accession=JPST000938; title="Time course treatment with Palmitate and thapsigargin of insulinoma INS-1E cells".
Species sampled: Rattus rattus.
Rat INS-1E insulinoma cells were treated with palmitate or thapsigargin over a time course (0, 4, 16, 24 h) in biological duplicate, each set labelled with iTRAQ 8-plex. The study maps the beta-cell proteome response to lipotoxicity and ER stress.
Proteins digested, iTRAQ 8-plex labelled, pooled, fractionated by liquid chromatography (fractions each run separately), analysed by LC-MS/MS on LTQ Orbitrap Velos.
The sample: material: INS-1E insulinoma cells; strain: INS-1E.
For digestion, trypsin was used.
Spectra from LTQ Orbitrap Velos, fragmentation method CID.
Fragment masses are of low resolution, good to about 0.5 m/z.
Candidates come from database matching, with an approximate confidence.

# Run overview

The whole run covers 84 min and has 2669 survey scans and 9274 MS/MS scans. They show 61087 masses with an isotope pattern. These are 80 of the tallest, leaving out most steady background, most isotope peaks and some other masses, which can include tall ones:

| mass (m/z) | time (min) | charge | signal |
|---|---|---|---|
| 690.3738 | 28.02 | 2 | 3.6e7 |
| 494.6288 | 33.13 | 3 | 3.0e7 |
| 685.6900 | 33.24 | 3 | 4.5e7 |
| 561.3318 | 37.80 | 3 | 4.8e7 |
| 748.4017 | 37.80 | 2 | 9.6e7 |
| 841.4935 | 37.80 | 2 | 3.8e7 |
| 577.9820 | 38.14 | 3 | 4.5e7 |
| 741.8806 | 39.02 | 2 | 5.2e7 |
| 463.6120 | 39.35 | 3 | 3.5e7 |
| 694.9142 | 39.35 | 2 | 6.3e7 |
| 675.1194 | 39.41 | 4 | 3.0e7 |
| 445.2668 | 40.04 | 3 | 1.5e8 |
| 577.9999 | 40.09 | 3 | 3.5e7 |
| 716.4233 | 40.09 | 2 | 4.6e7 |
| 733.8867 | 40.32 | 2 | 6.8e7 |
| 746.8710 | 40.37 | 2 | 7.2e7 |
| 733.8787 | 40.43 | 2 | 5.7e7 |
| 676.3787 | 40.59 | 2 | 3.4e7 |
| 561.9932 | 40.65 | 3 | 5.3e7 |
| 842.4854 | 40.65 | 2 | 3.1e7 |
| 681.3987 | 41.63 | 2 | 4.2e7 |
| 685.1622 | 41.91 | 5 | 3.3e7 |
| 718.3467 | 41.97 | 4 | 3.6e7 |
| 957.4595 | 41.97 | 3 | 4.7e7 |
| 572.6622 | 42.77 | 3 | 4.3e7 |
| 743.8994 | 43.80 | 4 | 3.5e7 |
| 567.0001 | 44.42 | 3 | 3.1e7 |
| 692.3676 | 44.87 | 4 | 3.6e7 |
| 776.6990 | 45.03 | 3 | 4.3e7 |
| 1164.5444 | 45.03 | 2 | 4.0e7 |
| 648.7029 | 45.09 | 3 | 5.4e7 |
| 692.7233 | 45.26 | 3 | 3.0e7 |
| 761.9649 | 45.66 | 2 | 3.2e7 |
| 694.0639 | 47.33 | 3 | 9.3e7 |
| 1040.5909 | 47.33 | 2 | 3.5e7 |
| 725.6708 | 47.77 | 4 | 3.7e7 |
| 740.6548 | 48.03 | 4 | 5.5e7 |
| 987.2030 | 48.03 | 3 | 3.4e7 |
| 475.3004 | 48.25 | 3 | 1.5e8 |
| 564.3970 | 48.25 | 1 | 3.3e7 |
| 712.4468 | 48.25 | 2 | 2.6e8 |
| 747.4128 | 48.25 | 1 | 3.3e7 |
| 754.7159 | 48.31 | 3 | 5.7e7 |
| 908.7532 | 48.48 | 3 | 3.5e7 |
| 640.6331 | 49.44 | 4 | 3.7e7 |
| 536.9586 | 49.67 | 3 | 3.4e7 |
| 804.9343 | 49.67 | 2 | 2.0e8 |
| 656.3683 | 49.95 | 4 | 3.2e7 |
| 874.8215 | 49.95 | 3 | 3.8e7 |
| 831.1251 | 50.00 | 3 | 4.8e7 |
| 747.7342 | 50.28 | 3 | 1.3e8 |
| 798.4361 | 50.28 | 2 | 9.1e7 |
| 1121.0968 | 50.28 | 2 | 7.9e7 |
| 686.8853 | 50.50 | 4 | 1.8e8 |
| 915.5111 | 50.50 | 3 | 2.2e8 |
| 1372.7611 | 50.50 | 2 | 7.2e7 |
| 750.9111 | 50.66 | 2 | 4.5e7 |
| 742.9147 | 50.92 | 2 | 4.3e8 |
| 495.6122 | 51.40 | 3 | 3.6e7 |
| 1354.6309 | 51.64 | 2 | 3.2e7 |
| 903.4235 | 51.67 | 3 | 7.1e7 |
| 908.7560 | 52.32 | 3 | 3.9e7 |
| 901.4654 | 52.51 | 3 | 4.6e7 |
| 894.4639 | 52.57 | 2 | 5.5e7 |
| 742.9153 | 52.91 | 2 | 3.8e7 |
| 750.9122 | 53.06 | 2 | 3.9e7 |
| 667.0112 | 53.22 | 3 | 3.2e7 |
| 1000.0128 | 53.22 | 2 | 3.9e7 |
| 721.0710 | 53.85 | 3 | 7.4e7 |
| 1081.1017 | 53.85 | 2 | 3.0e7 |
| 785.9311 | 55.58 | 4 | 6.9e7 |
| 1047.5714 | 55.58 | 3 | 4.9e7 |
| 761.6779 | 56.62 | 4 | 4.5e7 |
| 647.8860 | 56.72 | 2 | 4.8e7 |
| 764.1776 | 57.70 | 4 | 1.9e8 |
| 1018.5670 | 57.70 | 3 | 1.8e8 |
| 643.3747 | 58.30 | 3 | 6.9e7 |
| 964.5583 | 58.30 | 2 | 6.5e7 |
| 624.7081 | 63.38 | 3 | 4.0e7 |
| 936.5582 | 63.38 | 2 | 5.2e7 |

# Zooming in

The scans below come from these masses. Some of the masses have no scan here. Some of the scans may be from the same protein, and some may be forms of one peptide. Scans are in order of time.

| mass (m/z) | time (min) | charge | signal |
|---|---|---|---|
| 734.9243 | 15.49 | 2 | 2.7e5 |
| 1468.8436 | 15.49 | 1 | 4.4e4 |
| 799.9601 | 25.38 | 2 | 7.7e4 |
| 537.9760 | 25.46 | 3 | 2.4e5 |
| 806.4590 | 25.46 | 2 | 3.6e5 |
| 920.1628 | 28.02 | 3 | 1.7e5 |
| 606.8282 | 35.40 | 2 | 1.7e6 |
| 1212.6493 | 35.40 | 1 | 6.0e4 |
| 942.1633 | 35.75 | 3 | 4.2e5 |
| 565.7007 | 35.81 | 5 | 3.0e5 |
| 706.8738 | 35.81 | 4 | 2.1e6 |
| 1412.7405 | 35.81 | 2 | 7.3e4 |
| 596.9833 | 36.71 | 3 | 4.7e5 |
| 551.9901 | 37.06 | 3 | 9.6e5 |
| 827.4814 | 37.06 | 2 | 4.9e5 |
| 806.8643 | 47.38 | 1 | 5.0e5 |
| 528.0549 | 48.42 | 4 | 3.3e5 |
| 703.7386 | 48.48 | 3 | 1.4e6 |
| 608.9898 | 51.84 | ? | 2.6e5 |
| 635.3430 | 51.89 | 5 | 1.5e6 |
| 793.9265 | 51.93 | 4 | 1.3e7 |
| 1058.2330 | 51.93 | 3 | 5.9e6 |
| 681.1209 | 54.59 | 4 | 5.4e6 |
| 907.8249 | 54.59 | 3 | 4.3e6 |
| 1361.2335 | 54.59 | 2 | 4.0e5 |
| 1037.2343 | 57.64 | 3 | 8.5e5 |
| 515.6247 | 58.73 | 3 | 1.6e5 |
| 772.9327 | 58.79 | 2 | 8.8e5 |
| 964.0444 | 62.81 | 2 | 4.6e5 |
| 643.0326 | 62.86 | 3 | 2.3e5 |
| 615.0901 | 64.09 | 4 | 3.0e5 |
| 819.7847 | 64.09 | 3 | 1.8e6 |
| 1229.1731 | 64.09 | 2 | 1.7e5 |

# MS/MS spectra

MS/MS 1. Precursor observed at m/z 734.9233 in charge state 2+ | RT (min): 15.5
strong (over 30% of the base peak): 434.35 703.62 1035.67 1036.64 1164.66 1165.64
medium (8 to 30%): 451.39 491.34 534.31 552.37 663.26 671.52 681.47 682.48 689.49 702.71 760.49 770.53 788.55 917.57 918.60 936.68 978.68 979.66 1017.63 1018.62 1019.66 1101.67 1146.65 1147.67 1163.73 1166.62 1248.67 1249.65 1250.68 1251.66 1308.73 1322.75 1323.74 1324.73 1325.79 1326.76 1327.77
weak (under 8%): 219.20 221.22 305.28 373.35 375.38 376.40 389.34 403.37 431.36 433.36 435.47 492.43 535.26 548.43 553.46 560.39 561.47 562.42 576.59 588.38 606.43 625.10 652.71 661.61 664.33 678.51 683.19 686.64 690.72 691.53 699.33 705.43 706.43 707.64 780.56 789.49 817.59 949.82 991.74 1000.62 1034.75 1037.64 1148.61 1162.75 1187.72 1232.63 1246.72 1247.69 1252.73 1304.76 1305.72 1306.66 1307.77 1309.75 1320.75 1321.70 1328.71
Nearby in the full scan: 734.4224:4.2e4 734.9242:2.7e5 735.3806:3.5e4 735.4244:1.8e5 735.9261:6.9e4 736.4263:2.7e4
Ion assignments: y1-H2O 433.36, b1 434.35, b1+i 435.47, y1 451.39, b2 491.34, b2+i 492.43, y2 552.37, y2+i 553.46, a3 560.39, b3 588.38, b4-H2O 671.52, y3 681.47, y3+i 682.48, b4 689.49, a5 760.49, b5-H2O 770.53, y4 780.56, b5 788.55, b5+i 789.49, b6 917.57, b6+i 918.60, y6 978.68, y6+i 979.66, b7-H2O 1000.62, y7-H2O 1017.63, b7 1018.62, b7+i 1019.66, y7 1035.67, y7+i 1036.64
Proposed peptide: (itraq8)-EGPTVETK(itraq8) (high, 99%)

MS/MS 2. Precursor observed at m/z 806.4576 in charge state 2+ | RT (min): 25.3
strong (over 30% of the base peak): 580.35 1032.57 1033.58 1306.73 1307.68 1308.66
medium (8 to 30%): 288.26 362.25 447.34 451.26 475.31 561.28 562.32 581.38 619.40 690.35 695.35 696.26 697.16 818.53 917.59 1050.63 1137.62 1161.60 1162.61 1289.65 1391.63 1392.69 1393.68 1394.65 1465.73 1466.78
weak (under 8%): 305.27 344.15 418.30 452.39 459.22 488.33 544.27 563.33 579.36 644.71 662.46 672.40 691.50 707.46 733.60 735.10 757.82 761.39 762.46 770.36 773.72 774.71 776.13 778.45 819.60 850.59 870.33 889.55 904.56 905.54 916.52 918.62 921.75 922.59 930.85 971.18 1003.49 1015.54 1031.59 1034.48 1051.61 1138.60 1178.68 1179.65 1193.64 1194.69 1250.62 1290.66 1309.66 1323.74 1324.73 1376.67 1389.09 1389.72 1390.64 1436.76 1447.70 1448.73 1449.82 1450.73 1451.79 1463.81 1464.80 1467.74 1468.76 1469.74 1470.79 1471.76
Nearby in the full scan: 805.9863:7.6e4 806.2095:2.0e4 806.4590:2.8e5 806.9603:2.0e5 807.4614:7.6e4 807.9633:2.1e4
Ion assignments: b1 362.25, a2 447.34, y1 451.26, y1+i 452.39, b2 475.31, b3-H2O 544.27, b3 562.32, y2 580.35, y2+i 581.38, b4-H2O 672.40, b4 690.35, b4+i 691.50, y3 695.35, y3+i 696.26, b5 818.53, b5+i 819.60, a6 889.55, y5-H2O 904.56, y5-NH3 905.54, b6 917.59, b6+i 918.62, y5 922.59, b7-NH3 1015.54, b7 1032.57, b7+i 1033.58, y6 1050.63, y6+i 1051.61, y7 1137.62, y7+i 1138.60, b8 1161.60, b8+i 1162.61, y8 1250.62
Proposed peptide: (itraq8)-GLSQQVDEK(itraq8) (high, 99%)

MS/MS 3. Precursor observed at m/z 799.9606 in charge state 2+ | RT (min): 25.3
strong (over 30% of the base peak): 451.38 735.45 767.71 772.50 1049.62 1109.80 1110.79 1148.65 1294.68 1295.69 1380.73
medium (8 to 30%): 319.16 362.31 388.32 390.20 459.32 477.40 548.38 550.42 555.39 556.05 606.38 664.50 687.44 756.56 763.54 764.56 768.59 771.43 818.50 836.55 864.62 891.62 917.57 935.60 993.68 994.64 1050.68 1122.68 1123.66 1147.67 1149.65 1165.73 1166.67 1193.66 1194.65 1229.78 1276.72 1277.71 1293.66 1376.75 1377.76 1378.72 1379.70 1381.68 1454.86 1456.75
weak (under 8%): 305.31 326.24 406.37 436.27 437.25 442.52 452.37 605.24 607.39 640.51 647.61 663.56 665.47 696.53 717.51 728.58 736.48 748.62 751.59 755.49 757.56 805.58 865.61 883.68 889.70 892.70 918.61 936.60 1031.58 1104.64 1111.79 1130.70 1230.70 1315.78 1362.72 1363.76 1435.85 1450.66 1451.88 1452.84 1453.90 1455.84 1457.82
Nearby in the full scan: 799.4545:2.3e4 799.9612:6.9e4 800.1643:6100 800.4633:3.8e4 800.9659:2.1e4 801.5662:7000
Ion assignments: b1 406.37, y1 451.38, y1+i 452.37, b2-H2O 459.32, b2 477.40, y2 550.42, b3 606.38, b3+i 607.39, y3 664.50, y3+i 665.47, b4-H2O 717.51, b4 735.45, b4+i 736.48, y4 763.54, b5-H2O 818.50, b5 836.55, y5 864.62, y5+i 865.61, b6-H2O 917.57, b6-H2O+i 918.61, b6 935.60, b6+i 936.60, y6 993.68, y6+i 994.64, b7-H2O 1031.58, b7 1049.62, b7+i 1050.68, y7-H2O 1104.64, y7 1122.68, y7+i 1123.66, b8-H2O 1130.70, b8 1148.65, b8+i 1149.65, y8 1193.66, y8+i 1194.65
Proposed peptide: (itraq8)-TAEETVNVK(itraq8) (high, 99%)

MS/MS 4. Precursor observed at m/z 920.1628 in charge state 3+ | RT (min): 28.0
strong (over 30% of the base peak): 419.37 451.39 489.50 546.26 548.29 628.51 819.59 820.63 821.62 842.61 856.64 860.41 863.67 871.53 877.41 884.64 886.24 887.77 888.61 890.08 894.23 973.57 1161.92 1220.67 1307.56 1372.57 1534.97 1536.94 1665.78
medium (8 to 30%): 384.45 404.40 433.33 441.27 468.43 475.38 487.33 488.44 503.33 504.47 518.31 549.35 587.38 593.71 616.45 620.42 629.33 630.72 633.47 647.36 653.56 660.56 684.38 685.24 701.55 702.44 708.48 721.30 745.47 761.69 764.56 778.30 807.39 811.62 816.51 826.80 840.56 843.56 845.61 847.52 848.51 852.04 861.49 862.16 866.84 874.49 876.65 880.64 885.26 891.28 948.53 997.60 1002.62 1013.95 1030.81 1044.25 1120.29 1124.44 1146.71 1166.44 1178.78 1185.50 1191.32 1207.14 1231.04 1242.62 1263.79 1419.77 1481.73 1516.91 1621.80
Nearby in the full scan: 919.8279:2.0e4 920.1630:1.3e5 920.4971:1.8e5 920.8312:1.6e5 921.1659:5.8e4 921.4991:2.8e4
Ion assignments: no assignments
Proposed peptide: none found

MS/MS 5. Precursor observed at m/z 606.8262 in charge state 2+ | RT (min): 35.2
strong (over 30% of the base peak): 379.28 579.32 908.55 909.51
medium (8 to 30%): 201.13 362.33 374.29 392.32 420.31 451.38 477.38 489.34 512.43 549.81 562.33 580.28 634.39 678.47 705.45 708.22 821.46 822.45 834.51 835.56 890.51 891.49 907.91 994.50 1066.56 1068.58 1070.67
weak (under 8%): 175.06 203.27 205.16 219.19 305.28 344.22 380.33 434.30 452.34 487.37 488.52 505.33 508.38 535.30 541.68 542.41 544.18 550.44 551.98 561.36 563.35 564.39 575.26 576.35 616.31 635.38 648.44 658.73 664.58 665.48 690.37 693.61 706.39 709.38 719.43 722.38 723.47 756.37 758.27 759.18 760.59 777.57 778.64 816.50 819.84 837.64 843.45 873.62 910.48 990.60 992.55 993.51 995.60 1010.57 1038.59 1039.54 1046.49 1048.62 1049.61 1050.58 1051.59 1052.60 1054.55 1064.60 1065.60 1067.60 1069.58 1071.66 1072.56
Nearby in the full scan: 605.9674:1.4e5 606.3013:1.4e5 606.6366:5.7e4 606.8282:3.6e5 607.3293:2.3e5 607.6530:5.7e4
Ion assignments: y1 175.06, y3 379.28, y3+i 380.33, b1 392.32, a2 477.38, b2-H2O 487.37, b2 505.33, y4 508.38, y5-H2O 561.36, y5-NH3 562.33, y5-NH3+i 563.35, y5 579.32, y5+i 580.28, b3-H2O 616.31, b3 634.39, b3+i 635.38, y6-H2O 690.37, b4 705.45, b4+i 706.39, y6 708.22, y6+i 709.38, b5-H2O 816.50, y7 821.46, y7+i 822.45, b5 834.51, b5+i 835.56, b6 891.49, b7 1038.59, b7+i 1039.54
Proposed peptide: (itraq8)-SLEAEGFR (high, 99%)

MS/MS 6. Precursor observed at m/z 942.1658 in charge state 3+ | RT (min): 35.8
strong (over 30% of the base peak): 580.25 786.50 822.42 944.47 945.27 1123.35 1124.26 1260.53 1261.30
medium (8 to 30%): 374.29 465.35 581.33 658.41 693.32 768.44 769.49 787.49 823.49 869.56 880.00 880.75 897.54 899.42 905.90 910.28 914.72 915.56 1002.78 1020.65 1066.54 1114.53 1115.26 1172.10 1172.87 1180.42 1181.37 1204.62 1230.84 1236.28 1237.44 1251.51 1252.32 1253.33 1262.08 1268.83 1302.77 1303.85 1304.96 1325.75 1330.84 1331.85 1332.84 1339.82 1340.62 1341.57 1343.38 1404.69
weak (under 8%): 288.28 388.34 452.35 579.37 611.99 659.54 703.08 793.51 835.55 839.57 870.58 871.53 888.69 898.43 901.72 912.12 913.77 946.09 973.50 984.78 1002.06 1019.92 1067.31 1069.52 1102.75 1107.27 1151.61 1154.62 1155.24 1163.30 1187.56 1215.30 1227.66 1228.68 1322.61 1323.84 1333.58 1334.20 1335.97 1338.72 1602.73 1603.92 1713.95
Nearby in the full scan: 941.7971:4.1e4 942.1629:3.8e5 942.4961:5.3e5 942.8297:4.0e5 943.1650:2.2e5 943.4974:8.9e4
Ion assignments: b1 465.35, b2 580.25, b2+i 581.33, b7^2 611.99, y6 658.41, b3 693.32, y10^2 703.08, y7-H2O 768.44, y7-NH3 769.49, y7 786.50, y7+i 787.49, b4 822.42, b4+i 823.49, y13^2 880.00, y8-H2O 897.54, y8 915.56, y14^2 944.47, y15^2 1002.06, b6 1066.54, y17^2 1123.35, b7-H2O 1204.62, b18^2 1325.75, y10 1404.69
Proposed peptide: (itraq8)-C(cam)DLEDERVVGK(itraq8)EQGQNLAR (high, 99%)

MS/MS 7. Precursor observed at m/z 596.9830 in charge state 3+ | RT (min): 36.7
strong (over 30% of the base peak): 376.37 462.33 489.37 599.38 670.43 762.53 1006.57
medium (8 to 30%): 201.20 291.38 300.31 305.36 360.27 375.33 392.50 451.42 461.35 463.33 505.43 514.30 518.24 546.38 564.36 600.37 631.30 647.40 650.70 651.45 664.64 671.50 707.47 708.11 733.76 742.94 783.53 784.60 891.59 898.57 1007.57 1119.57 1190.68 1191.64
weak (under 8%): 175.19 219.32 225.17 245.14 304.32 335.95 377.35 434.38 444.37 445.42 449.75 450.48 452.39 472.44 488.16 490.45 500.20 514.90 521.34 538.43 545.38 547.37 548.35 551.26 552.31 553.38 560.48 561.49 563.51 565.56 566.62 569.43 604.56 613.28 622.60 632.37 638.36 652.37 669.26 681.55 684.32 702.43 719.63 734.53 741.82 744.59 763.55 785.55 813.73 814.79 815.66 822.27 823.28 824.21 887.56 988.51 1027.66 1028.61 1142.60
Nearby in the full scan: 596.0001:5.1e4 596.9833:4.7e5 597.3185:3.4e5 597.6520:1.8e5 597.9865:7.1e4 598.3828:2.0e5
Ion assignments: y1 175.19, y5^2 or y8^3 300.31, y3 375.33, b1 376.37, b1+i 377.35, y7^2 392.50, y8^2 449.75, a2 461.35, y4 462.33, y4+i 463.33, b2 489.37, b2+i 490.45, y9-H2O^2 505.43, y9^2 514.30, b3 546.38, b3+i 547.37, y5 599.38, y5+i 600.37, b4 647.40, y12^2 650.70, b10^2 664.64, y6 670.43, y6+i 671.50, y13^2 707.47, b11^2 708.11, b5 762.53, b5+i 763.55, y7 783.53, y7+i 784.60, b6 891.59, y8 898.57, b7-H2O 988.51, b7 1006.57, b7+i 1007.57, y9 1027.66, y9+i 1028.61, b8 1119.57, y10 1142.60, b9 1190.68, b9+i 1191.64
Proposed peptide: (itraq8)-AIGTDEDLAHSSIR (high, 99%)

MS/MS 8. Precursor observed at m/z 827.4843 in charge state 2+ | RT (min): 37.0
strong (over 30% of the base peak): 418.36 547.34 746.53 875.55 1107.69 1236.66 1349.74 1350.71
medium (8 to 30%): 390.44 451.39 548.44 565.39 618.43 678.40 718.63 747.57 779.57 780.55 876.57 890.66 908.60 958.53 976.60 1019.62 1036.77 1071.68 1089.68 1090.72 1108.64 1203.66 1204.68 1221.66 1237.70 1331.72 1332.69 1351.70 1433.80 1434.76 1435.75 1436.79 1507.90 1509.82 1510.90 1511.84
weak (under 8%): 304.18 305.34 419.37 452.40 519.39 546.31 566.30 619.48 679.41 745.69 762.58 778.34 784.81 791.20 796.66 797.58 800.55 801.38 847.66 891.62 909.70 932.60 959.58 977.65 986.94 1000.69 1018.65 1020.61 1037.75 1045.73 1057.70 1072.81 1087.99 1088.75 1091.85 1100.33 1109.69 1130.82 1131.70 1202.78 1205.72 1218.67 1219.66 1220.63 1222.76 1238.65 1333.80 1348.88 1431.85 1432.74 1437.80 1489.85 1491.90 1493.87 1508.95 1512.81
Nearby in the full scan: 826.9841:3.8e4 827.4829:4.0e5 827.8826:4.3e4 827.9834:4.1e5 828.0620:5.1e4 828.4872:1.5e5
Ion assignments: a1 or y4^2 390.44, b1 418.36, b1+i 419.37, y1 451.39, y1+i 452.40, a2 519.39, b2 547.34, y2 565.39, y2+i 566.30, b3 618.43, b3+i 619.48, y3 678.40, y3+i 679.41, b4 746.53, b4+i 747.57, y4-NH3 762.58, y4 779.57, y4+i 780.55, b5 875.55, b5+i 876.57, y5-H2O 890.66, y5 908.60, y5+i 909.70, b6-H2O 958.53, b6 976.60, b6+i 977.65, y6-H2O 1018.65, y6-NH3 1019.62, y6-NH3+i 1020.61, y6 1036.77, y6+i 1037.75, b7-H2O 1071.68, b7-H2O+i 1072.81, b7 1089.68, b7+i 1090.72, y7 1107.69, y7+i 1108.64, b8 1203.66, b8+i 1204.68, y8-H2O 1218.67, y8-NH3 1219.66, y8 1236.66, y8+i 1237.70
Proposed peptide: (itraq8)-LEAQETLNK(itraq8) (high, 99%)

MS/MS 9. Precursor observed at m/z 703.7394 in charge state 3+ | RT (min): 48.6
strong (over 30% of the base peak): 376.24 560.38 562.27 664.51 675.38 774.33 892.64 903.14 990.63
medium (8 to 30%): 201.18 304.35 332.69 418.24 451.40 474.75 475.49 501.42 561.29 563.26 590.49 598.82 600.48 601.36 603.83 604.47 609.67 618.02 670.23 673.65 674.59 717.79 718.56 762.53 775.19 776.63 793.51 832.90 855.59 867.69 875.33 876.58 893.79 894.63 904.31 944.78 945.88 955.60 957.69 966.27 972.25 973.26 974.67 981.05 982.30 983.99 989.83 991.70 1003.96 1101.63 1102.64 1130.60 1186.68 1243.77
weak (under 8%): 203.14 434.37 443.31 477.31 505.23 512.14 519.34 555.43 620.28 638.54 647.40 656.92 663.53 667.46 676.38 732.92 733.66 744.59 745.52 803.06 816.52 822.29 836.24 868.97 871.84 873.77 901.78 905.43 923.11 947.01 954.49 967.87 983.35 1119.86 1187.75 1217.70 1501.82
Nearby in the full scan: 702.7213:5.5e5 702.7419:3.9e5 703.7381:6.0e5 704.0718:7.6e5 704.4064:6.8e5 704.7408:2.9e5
Ion assignments: y2^2 304.35, b1 376.24, y7^2 560.38, b3 562.27, b3+i 563.26, b9-H2O^2 600.48, y8^2 618.02, y3 664.51, b4 675.38, b4+i 676.38, b5 762.53, y11^2 774.33, y4 793.51, y13^2 867.69, y5 892.64, y5+i 893.79, b7 990.63, b7+i 991.70, y7 1119.86, b9 1217.70
Proposed peptide: (itraq8)-AADISLDNLVEGK(itraq8)R (high, 99%)

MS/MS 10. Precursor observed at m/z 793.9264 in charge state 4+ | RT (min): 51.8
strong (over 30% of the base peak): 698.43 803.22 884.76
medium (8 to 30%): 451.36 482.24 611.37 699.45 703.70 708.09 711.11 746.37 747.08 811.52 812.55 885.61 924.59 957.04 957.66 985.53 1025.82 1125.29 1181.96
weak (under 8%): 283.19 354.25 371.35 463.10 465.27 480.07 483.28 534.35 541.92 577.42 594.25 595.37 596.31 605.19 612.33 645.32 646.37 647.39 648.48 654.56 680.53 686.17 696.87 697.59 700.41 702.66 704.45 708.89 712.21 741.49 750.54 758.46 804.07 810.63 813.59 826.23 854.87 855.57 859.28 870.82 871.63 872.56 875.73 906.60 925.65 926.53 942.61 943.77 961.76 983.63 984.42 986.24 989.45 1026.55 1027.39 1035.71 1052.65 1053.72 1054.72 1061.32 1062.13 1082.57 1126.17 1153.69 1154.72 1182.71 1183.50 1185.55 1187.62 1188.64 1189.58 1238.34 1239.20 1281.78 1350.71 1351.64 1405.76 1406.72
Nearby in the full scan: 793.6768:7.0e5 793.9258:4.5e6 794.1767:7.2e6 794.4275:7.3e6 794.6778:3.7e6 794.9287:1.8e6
Ion assignments: y1 451.36, b6^2 541.92, b7^2 577.42, y2 611.37, y2+i 612.33, b3 648.48, y3 698.43, y3+i 699.45, y10^2 703.70, b10^2 711.11, b11^2 746.37, b12^2 803.22, y4 811.52, y4+i 812.55, b13^2 884.76, y5-H2O 906.60, y5 924.59, y5+i 925.65, b15^2 961.76, b16^2 1025.82, y6 1052.65, y6+i 1053.72, b17^2 1061.32, b6 1082.57, b18^2 1125.29, b7 1153.69, b7+i 1154.72, b19^2 1181.96, b20^2 1238.34
Proposed peptide: (itraq8)-EVDRYDAPGIALYPGQAQLLSC(cam)K(itraq8) (high, 99%)

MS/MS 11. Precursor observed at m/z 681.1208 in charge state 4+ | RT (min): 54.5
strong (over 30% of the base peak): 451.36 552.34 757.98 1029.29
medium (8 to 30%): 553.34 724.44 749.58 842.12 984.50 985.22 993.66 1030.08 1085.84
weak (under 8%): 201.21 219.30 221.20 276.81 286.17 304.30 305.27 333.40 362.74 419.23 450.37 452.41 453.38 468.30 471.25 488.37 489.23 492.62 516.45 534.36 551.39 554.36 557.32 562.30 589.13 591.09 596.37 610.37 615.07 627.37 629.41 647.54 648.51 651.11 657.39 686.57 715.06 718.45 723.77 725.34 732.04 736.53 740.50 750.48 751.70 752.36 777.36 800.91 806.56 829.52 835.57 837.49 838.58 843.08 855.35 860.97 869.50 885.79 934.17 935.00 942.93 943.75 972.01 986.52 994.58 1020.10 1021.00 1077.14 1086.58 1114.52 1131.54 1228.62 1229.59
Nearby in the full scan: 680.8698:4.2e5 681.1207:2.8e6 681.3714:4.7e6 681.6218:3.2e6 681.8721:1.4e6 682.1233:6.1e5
Ion assignments: y2^2 276.81, y3^2 333.40, y1 451.36, y1+i 452.41, b1 468.30, y2 552.34, y2+i 553.34, y4-H2O 718.45, b3 724.44, b3+i 725.34, y4 736.53, b9^2 749.58, b11^2 842.12, b5 984.50, b14-NH3^2 985.22, b14^2 993.66, b15-H2O^2 1020.10, b15^2 1029.29, b16^2 1085.84, b7 1228.62, b7+i 1229.59
Proposed peptide: (itraq8)-YQQLFEDIRGQSDTAITK(itraq8) (high, 99%)

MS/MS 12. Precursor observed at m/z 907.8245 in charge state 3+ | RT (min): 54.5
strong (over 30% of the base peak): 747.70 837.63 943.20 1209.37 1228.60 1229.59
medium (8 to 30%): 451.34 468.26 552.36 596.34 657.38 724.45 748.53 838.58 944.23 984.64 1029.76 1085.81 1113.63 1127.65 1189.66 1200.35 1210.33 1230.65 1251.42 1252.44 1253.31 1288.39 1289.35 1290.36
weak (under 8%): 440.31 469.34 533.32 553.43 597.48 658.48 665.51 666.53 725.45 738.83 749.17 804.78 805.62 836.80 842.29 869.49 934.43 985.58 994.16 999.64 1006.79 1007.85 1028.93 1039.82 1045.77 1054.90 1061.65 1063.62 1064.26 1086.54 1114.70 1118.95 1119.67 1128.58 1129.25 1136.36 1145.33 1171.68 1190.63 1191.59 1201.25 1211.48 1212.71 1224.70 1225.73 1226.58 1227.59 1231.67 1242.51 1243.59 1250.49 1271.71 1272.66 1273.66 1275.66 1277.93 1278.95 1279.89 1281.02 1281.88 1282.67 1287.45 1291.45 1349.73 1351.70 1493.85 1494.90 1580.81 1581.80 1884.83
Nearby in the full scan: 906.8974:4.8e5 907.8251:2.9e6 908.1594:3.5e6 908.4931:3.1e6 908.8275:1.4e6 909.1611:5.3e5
Same neutral mass as scan 11, at another charge and at about the same time. The peaks in common include scan 11's b1, b3, b5, b7, b16^2, y1 and y2.
Ion assignments: a1 440.31, y1 451.34, b1 468.26, b1+i 469.34, y2 552.36, y2+i 553.43, b2 596.34, b2+i 597.48, y3 665.51, y3+i 666.53, b3 724.45, b3+i 725.45, y11^2 747.70, y5 837.63, y5+i 838.58, y13^2 869.49, y14^2 or b13^2 943.20, b5 984.64, b5+i 985.58, y15^2 999.64, y7 1039.82, y16^2 1063.62, b16^2 1085.81, b6 1113.63, b6+i 1114.70, b17^2 1136.36, y9 1224.70, y9+i 1225.73, b7 1228.60, b7+i 1229.59, y11 1493.85, y11+i 1494.90
Proposed peptide: (itraq8)-YQQLFEDIRGQSDTAITK(itraq8) (high, 99%)

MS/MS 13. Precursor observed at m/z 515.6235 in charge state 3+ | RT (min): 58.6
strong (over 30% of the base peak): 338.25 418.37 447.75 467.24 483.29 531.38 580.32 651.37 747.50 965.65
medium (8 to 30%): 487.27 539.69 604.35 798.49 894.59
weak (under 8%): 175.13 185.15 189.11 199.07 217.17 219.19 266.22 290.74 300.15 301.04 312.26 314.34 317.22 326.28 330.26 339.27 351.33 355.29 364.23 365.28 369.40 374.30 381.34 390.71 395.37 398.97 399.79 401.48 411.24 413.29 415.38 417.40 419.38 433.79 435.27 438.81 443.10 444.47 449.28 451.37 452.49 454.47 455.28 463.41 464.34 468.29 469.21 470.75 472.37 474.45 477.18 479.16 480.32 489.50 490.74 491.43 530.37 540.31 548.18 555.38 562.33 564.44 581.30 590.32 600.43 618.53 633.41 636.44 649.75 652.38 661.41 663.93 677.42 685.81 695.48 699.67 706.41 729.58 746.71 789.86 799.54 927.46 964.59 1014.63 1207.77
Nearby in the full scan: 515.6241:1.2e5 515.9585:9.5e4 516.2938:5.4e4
Ion assignments: y1 175.13, y4^2 290.74, y5^2 326.28, y2 338.25, y6^2 399.79, b1 418.37, b1+i 419.38, b5^2 447.75, y3-H2O 449.28, y3 467.24, y3+i 468.29, b6^2 483.29, b2 531.38, b7^2 539.69, y4-H2O 562.33, y9^2 564.44, y4 580.32, y4+i 581.30, b3-H2O 600.43, b8^2 604.35, b3 618.53, y5 651.37, y5+i 652.38, b4-H2O 729.58, b4 747.50, y6 798.49, y6+i 799.54, b5 894.59, b6 965.65, y8 1014.63
Proposed peptide: (itraq8)-IISEFALEYR (high, 99%)

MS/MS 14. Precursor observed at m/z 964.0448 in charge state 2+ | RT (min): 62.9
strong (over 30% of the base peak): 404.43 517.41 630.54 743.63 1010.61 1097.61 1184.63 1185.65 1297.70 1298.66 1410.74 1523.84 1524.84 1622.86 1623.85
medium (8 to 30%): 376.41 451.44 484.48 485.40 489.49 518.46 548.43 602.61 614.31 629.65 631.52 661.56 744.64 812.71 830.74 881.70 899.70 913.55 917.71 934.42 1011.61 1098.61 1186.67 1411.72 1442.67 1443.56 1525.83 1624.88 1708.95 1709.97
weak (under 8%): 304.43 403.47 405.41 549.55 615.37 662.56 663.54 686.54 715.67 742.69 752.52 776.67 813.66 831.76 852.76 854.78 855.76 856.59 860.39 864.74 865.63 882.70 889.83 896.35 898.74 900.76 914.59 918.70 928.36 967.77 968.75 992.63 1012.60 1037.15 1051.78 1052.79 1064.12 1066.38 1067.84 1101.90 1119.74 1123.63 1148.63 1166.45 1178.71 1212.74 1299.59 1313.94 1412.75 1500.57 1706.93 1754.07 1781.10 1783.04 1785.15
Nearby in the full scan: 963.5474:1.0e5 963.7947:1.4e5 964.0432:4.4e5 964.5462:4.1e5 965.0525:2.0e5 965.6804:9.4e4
Ion assignments: a1 376.41, b1 404.43, b1+i 405.41, a2 489.49, b2 517.41, b2+i 518.46, a3 602.61, y4 614.31, b3 630.54, b3+i 631.52, a4 715.67, b4 743.63, b4+i 744.64, b5-H2O 812.71, b5 830.74, b5+i 831.76, y6 856.59, b6-H2O 899.70, b6-H2O+i 900.76, y7 913.55, y7+i 914.59, b6 917.71, b6+i 918.70, y8-H2O 992.63, y8 1010.61, y8+i 1011.61, y9 1097.61, y9+i 1098.61, y10 1184.63, y10+i 1185.65, y11 1297.70, y11+i 1298.66, b10 1313.94, y12 1410.74, y12+i 1411.72, y13 1523.84, y13+i 1524.84
Proposed peptide: (itraq8)-VLLLSSPGLEEFYR (high, 99%)

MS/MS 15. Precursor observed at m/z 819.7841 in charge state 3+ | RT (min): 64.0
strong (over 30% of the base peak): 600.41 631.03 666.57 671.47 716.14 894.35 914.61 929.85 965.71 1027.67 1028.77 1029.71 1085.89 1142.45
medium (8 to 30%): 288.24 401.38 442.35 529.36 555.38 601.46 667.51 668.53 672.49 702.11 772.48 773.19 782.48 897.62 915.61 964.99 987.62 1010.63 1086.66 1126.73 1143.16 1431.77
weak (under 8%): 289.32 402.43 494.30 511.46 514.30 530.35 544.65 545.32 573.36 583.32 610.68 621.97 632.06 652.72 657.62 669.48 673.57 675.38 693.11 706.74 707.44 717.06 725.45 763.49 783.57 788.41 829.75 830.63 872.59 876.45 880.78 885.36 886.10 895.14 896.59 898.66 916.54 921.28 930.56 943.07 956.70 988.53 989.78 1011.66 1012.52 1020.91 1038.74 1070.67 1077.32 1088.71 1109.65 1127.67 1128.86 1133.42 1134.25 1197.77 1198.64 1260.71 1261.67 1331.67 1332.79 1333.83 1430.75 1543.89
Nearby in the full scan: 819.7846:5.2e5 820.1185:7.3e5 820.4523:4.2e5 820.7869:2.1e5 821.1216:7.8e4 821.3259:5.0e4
Ion assignments: y2 288.24, y3 401.38, y3+i 402.43, b1 442.35, b6^2 494.30, y4 529.36, y4+i 530.35, b2 555.38, b8^2 573.36, y5 600.41, y5+i 601.46, b9^2 631.03, b10^2 666.57, b3 668.53, b3+i 669.48, y6 671.47, y6+i 672.49, b11^2 716.14, b4 725.45, b12^2 772.48, y7-H2O 782.48, b5 872.59, b14^2 894.35, y8-H2O 896.59, y8-NH3 897.62, y8-NH3+i 898.66, y8 914.61, y8+i 915.61, b15^2 929.85, b16^2 964.99, b6 987.62, b6+i 988.53, y9-NH3 1010.63, y9-NH3+i 1011.66, y9 1027.67, y9+i 1028.77, b7-H2O 1070.67, b18^2 1085.89, b7 1088.71, y10-NH3 1109.65, y10 1126.73, b19^2 1142.45, y11 1197.77, y11+i 1198.64, b9 1260.71, b9+i 1261.67, b10 1331.67, b10+i 1332.79, b11 1430.75, b12 1543.89
Proposed peptide: (itraq8)-HILGFDTGDAVLNEAAQILR (high, 99%)

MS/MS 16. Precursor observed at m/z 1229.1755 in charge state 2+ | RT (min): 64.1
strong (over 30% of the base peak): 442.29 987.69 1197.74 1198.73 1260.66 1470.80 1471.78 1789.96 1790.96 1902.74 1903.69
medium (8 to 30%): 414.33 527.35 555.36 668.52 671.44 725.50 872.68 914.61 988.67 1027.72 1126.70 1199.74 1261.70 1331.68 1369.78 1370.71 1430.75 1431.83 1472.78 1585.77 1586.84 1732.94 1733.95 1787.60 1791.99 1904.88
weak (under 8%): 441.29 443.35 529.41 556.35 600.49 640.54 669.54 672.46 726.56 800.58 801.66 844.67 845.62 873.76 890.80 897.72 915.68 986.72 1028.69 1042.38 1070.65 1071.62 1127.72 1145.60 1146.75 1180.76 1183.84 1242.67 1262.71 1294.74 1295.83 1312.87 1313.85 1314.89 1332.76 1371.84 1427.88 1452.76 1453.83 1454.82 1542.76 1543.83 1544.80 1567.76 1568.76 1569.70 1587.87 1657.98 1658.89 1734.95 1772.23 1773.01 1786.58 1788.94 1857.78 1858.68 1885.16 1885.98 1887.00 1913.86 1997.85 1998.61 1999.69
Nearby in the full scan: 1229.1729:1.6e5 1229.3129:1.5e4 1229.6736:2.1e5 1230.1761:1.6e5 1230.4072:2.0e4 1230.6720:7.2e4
Same neutral mass as scan 15, in a different charge state and at about the same time. The peaks in common include that scan's b12, y4, y5, y6, y8, y9, y10 and y11.
Ion assignments: a1 414.33, b1 442.29, b1+i 443.35, a2 527.35, y4 529.41, b2 555.36, b2+i 556.35, y5 600.49, a3 640.54, b3 668.52, b3+i 669.54, y6 671.44, y6+i 672.46, b4 725.50, b4+i 726.56, y7 800.58, y7+i 801.66, a5 844.67, b5 872.68, b5+i 873.76, y8 914.61, y8+i 915.68, b6 987.69, b6+i 988.67, y9 1027.72, y9+i 1028.69, b7-H2O 1070.65, y10 1126.70, b8 1145.60, y11-NH3 1180.76, y11 1197.74, y11+i 1198.73, b9-H2O 1242.67, b9 1260.66, b9+i 1261.70, y12-H2O 1294.74, y12 1312.87, b10 1331.68, b10+i 1332.76, y13 1369.78, y13+i 1370.71, b11 1430.75, b11+i 1431.83, y14-H2O 1452.76, y14-NH3 1453.83, y14-NH3+i 1454.82, y14 1470.80, y14+i 1471.78, b12 1543.83, b12+i 1544.80, y15-H2O 1567.76, y15-NH3 1568.76, y15-NH3+i 1569.70, y15 1585.77, y15+i 1586.84, b13 1657.98, b13+i 1658.89, y16 1732.94, y16+i 1733.95, y17 1789.96, y17+i 1790.96, y18-NH3 1885.98, y18-NH3+i 1887.00
Proposed peptide: (itraq8)-HILGFDTGDAVLNEAAQILR (high, 99%)

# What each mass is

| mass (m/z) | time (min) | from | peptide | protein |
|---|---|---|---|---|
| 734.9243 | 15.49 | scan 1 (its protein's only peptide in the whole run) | (itraq8)-EGPTVETK(itraq8) | Uncharacterized protein KIAA1143 homolog (Q5RKH3) (rests on one peptide) |
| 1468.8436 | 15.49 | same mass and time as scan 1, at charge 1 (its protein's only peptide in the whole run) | (itraq8)-EGPTVETK(itraq8) | Uncharacterized protein KIAA1143 homolog (Q5RKH3) (rests on one peptide) |
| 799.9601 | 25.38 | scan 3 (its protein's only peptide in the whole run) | (itraq8)-TAEETVNVK(itraq8) | Wdr47 (rests on one peptide) |
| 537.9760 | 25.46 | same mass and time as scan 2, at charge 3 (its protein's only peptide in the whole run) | (itraq8)-GLSQQVDEK(itraq8) | Dst (rests on one peptide) |
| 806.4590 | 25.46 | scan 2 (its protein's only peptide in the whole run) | (itraq8)-GLSQQVDEK(itraq8) | Dst (rests on one peptide) |
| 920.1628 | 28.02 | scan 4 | unknown | - |
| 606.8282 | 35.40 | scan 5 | (itraq8)-SLEAEGFR | Nfs1 |
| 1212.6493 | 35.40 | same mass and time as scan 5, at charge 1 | (itraq8)-SLEAEGFR | Nfs1 |
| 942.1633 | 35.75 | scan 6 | (itraq8)-C(cam)DLEDERVVGK(itraq8)EQGQNLAR | Rap1b (or a close relative) |
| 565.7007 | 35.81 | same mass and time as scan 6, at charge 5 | (itraq8)-C(cam)DLEDERVVGK(itraq8)EQGQNLAR | Rap1b (or a close relative) |
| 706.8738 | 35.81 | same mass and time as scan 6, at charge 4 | (itraq8)-C(cam)DLEDERVVGK(itraq8)EQGQNLAR | Rap1b (or a close relative) |
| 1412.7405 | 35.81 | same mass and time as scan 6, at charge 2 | (itraq8)-C(cam)DLEDERVVGK(itraq8)EQGQNLAR | Rap1b (or a close relative) |
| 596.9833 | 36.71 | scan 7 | (itraq8)-AIGTDEDLAHSSIR | Nfs1 |
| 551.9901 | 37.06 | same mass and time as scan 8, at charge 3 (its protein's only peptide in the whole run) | (itraq8)-LEAQETLNK(itraq8) | Golim4 (rests on one peptide) |
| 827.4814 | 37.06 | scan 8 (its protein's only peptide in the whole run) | (itraq8)-LEAQETLNK(itraq8) | Golim4 (rests on one peptide) |
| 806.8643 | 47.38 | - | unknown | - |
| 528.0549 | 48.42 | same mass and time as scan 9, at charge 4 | (itraq8)-AADISLDNLVEGK(itraq8)R | Tp53bp1 |
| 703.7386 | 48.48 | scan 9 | (itraq8)-AADISLDNLVEGK(itraq8)R | Tp53bp1 |
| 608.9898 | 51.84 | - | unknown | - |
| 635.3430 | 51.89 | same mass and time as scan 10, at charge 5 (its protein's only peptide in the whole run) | (itraq8)-EVDRYDAPGIALYPGQAQLLSC(cam)K(itraq8) | Pacc1 (rests on one peptide) |
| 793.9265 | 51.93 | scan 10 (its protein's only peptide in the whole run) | (itraq8)-EVDRYDAPGIALYPGQAQLLSC(cam)K(itraq8) | Pacc1 (rests on one peptide) |
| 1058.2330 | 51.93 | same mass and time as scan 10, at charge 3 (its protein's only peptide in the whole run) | (itraq8)-EVDRYDAPGIALYPGQAQLLSC(cam)K(itraq8) | Pacc1 (rests on one peptide) |
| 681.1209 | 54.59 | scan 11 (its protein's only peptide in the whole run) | (itraq8)-YQQLFEDIRGQSDTAITK(itraq8) | Mcm4 (rests on one peptide) |
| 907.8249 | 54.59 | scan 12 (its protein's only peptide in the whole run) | (itraq8)-YQQLFEDIRGQSDTAITK(itraq8) | Mcm4 (rests on one peptide) |
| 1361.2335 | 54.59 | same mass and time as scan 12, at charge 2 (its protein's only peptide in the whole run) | (itraq8)-YQQLFEDIRGQSDTAITK(itraq8) | Mcm4 (rests on one peptide) |
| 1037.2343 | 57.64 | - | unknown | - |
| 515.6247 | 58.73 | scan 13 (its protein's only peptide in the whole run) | (itraq8)-IISEFALEYR | Fhod3 (rests on one peptide) |
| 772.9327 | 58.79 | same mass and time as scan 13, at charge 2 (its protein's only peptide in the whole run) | (itraq8)-IISEFALEYR | Fhod3 (rests on one peptide) |
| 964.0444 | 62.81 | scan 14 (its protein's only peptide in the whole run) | (itraq8)-VLLLSSPGLEEFYR | Ccar2 (rests on one peptide) |
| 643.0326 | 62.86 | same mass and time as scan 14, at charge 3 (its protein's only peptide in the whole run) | (itraq8)-VLLLSSPGLEEFYR | Ccar2 (rests on one peptide) |
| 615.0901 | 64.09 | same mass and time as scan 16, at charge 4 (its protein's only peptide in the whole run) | (itraq8)-HILGFDTGDAVLNEAAQILR | Rtraf (rests on one peptide) |
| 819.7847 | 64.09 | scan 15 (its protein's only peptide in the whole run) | (itraq8)-HILGFDTGDAVLNEAAQILR | Rtraf (rests on one peptide) |
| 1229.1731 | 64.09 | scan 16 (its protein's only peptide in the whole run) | (itraq8)-HILGFDTGDAVLNEAAQILR | Rtraf (rests on one peptide) |

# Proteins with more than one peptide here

- Scans 5 and 7: 2 peptides of Cysteine desulfurase (Nfs1, Q99P39, Rattus norvegicus). These scans cover residues 159-166 and 388-401 of its 451 residues.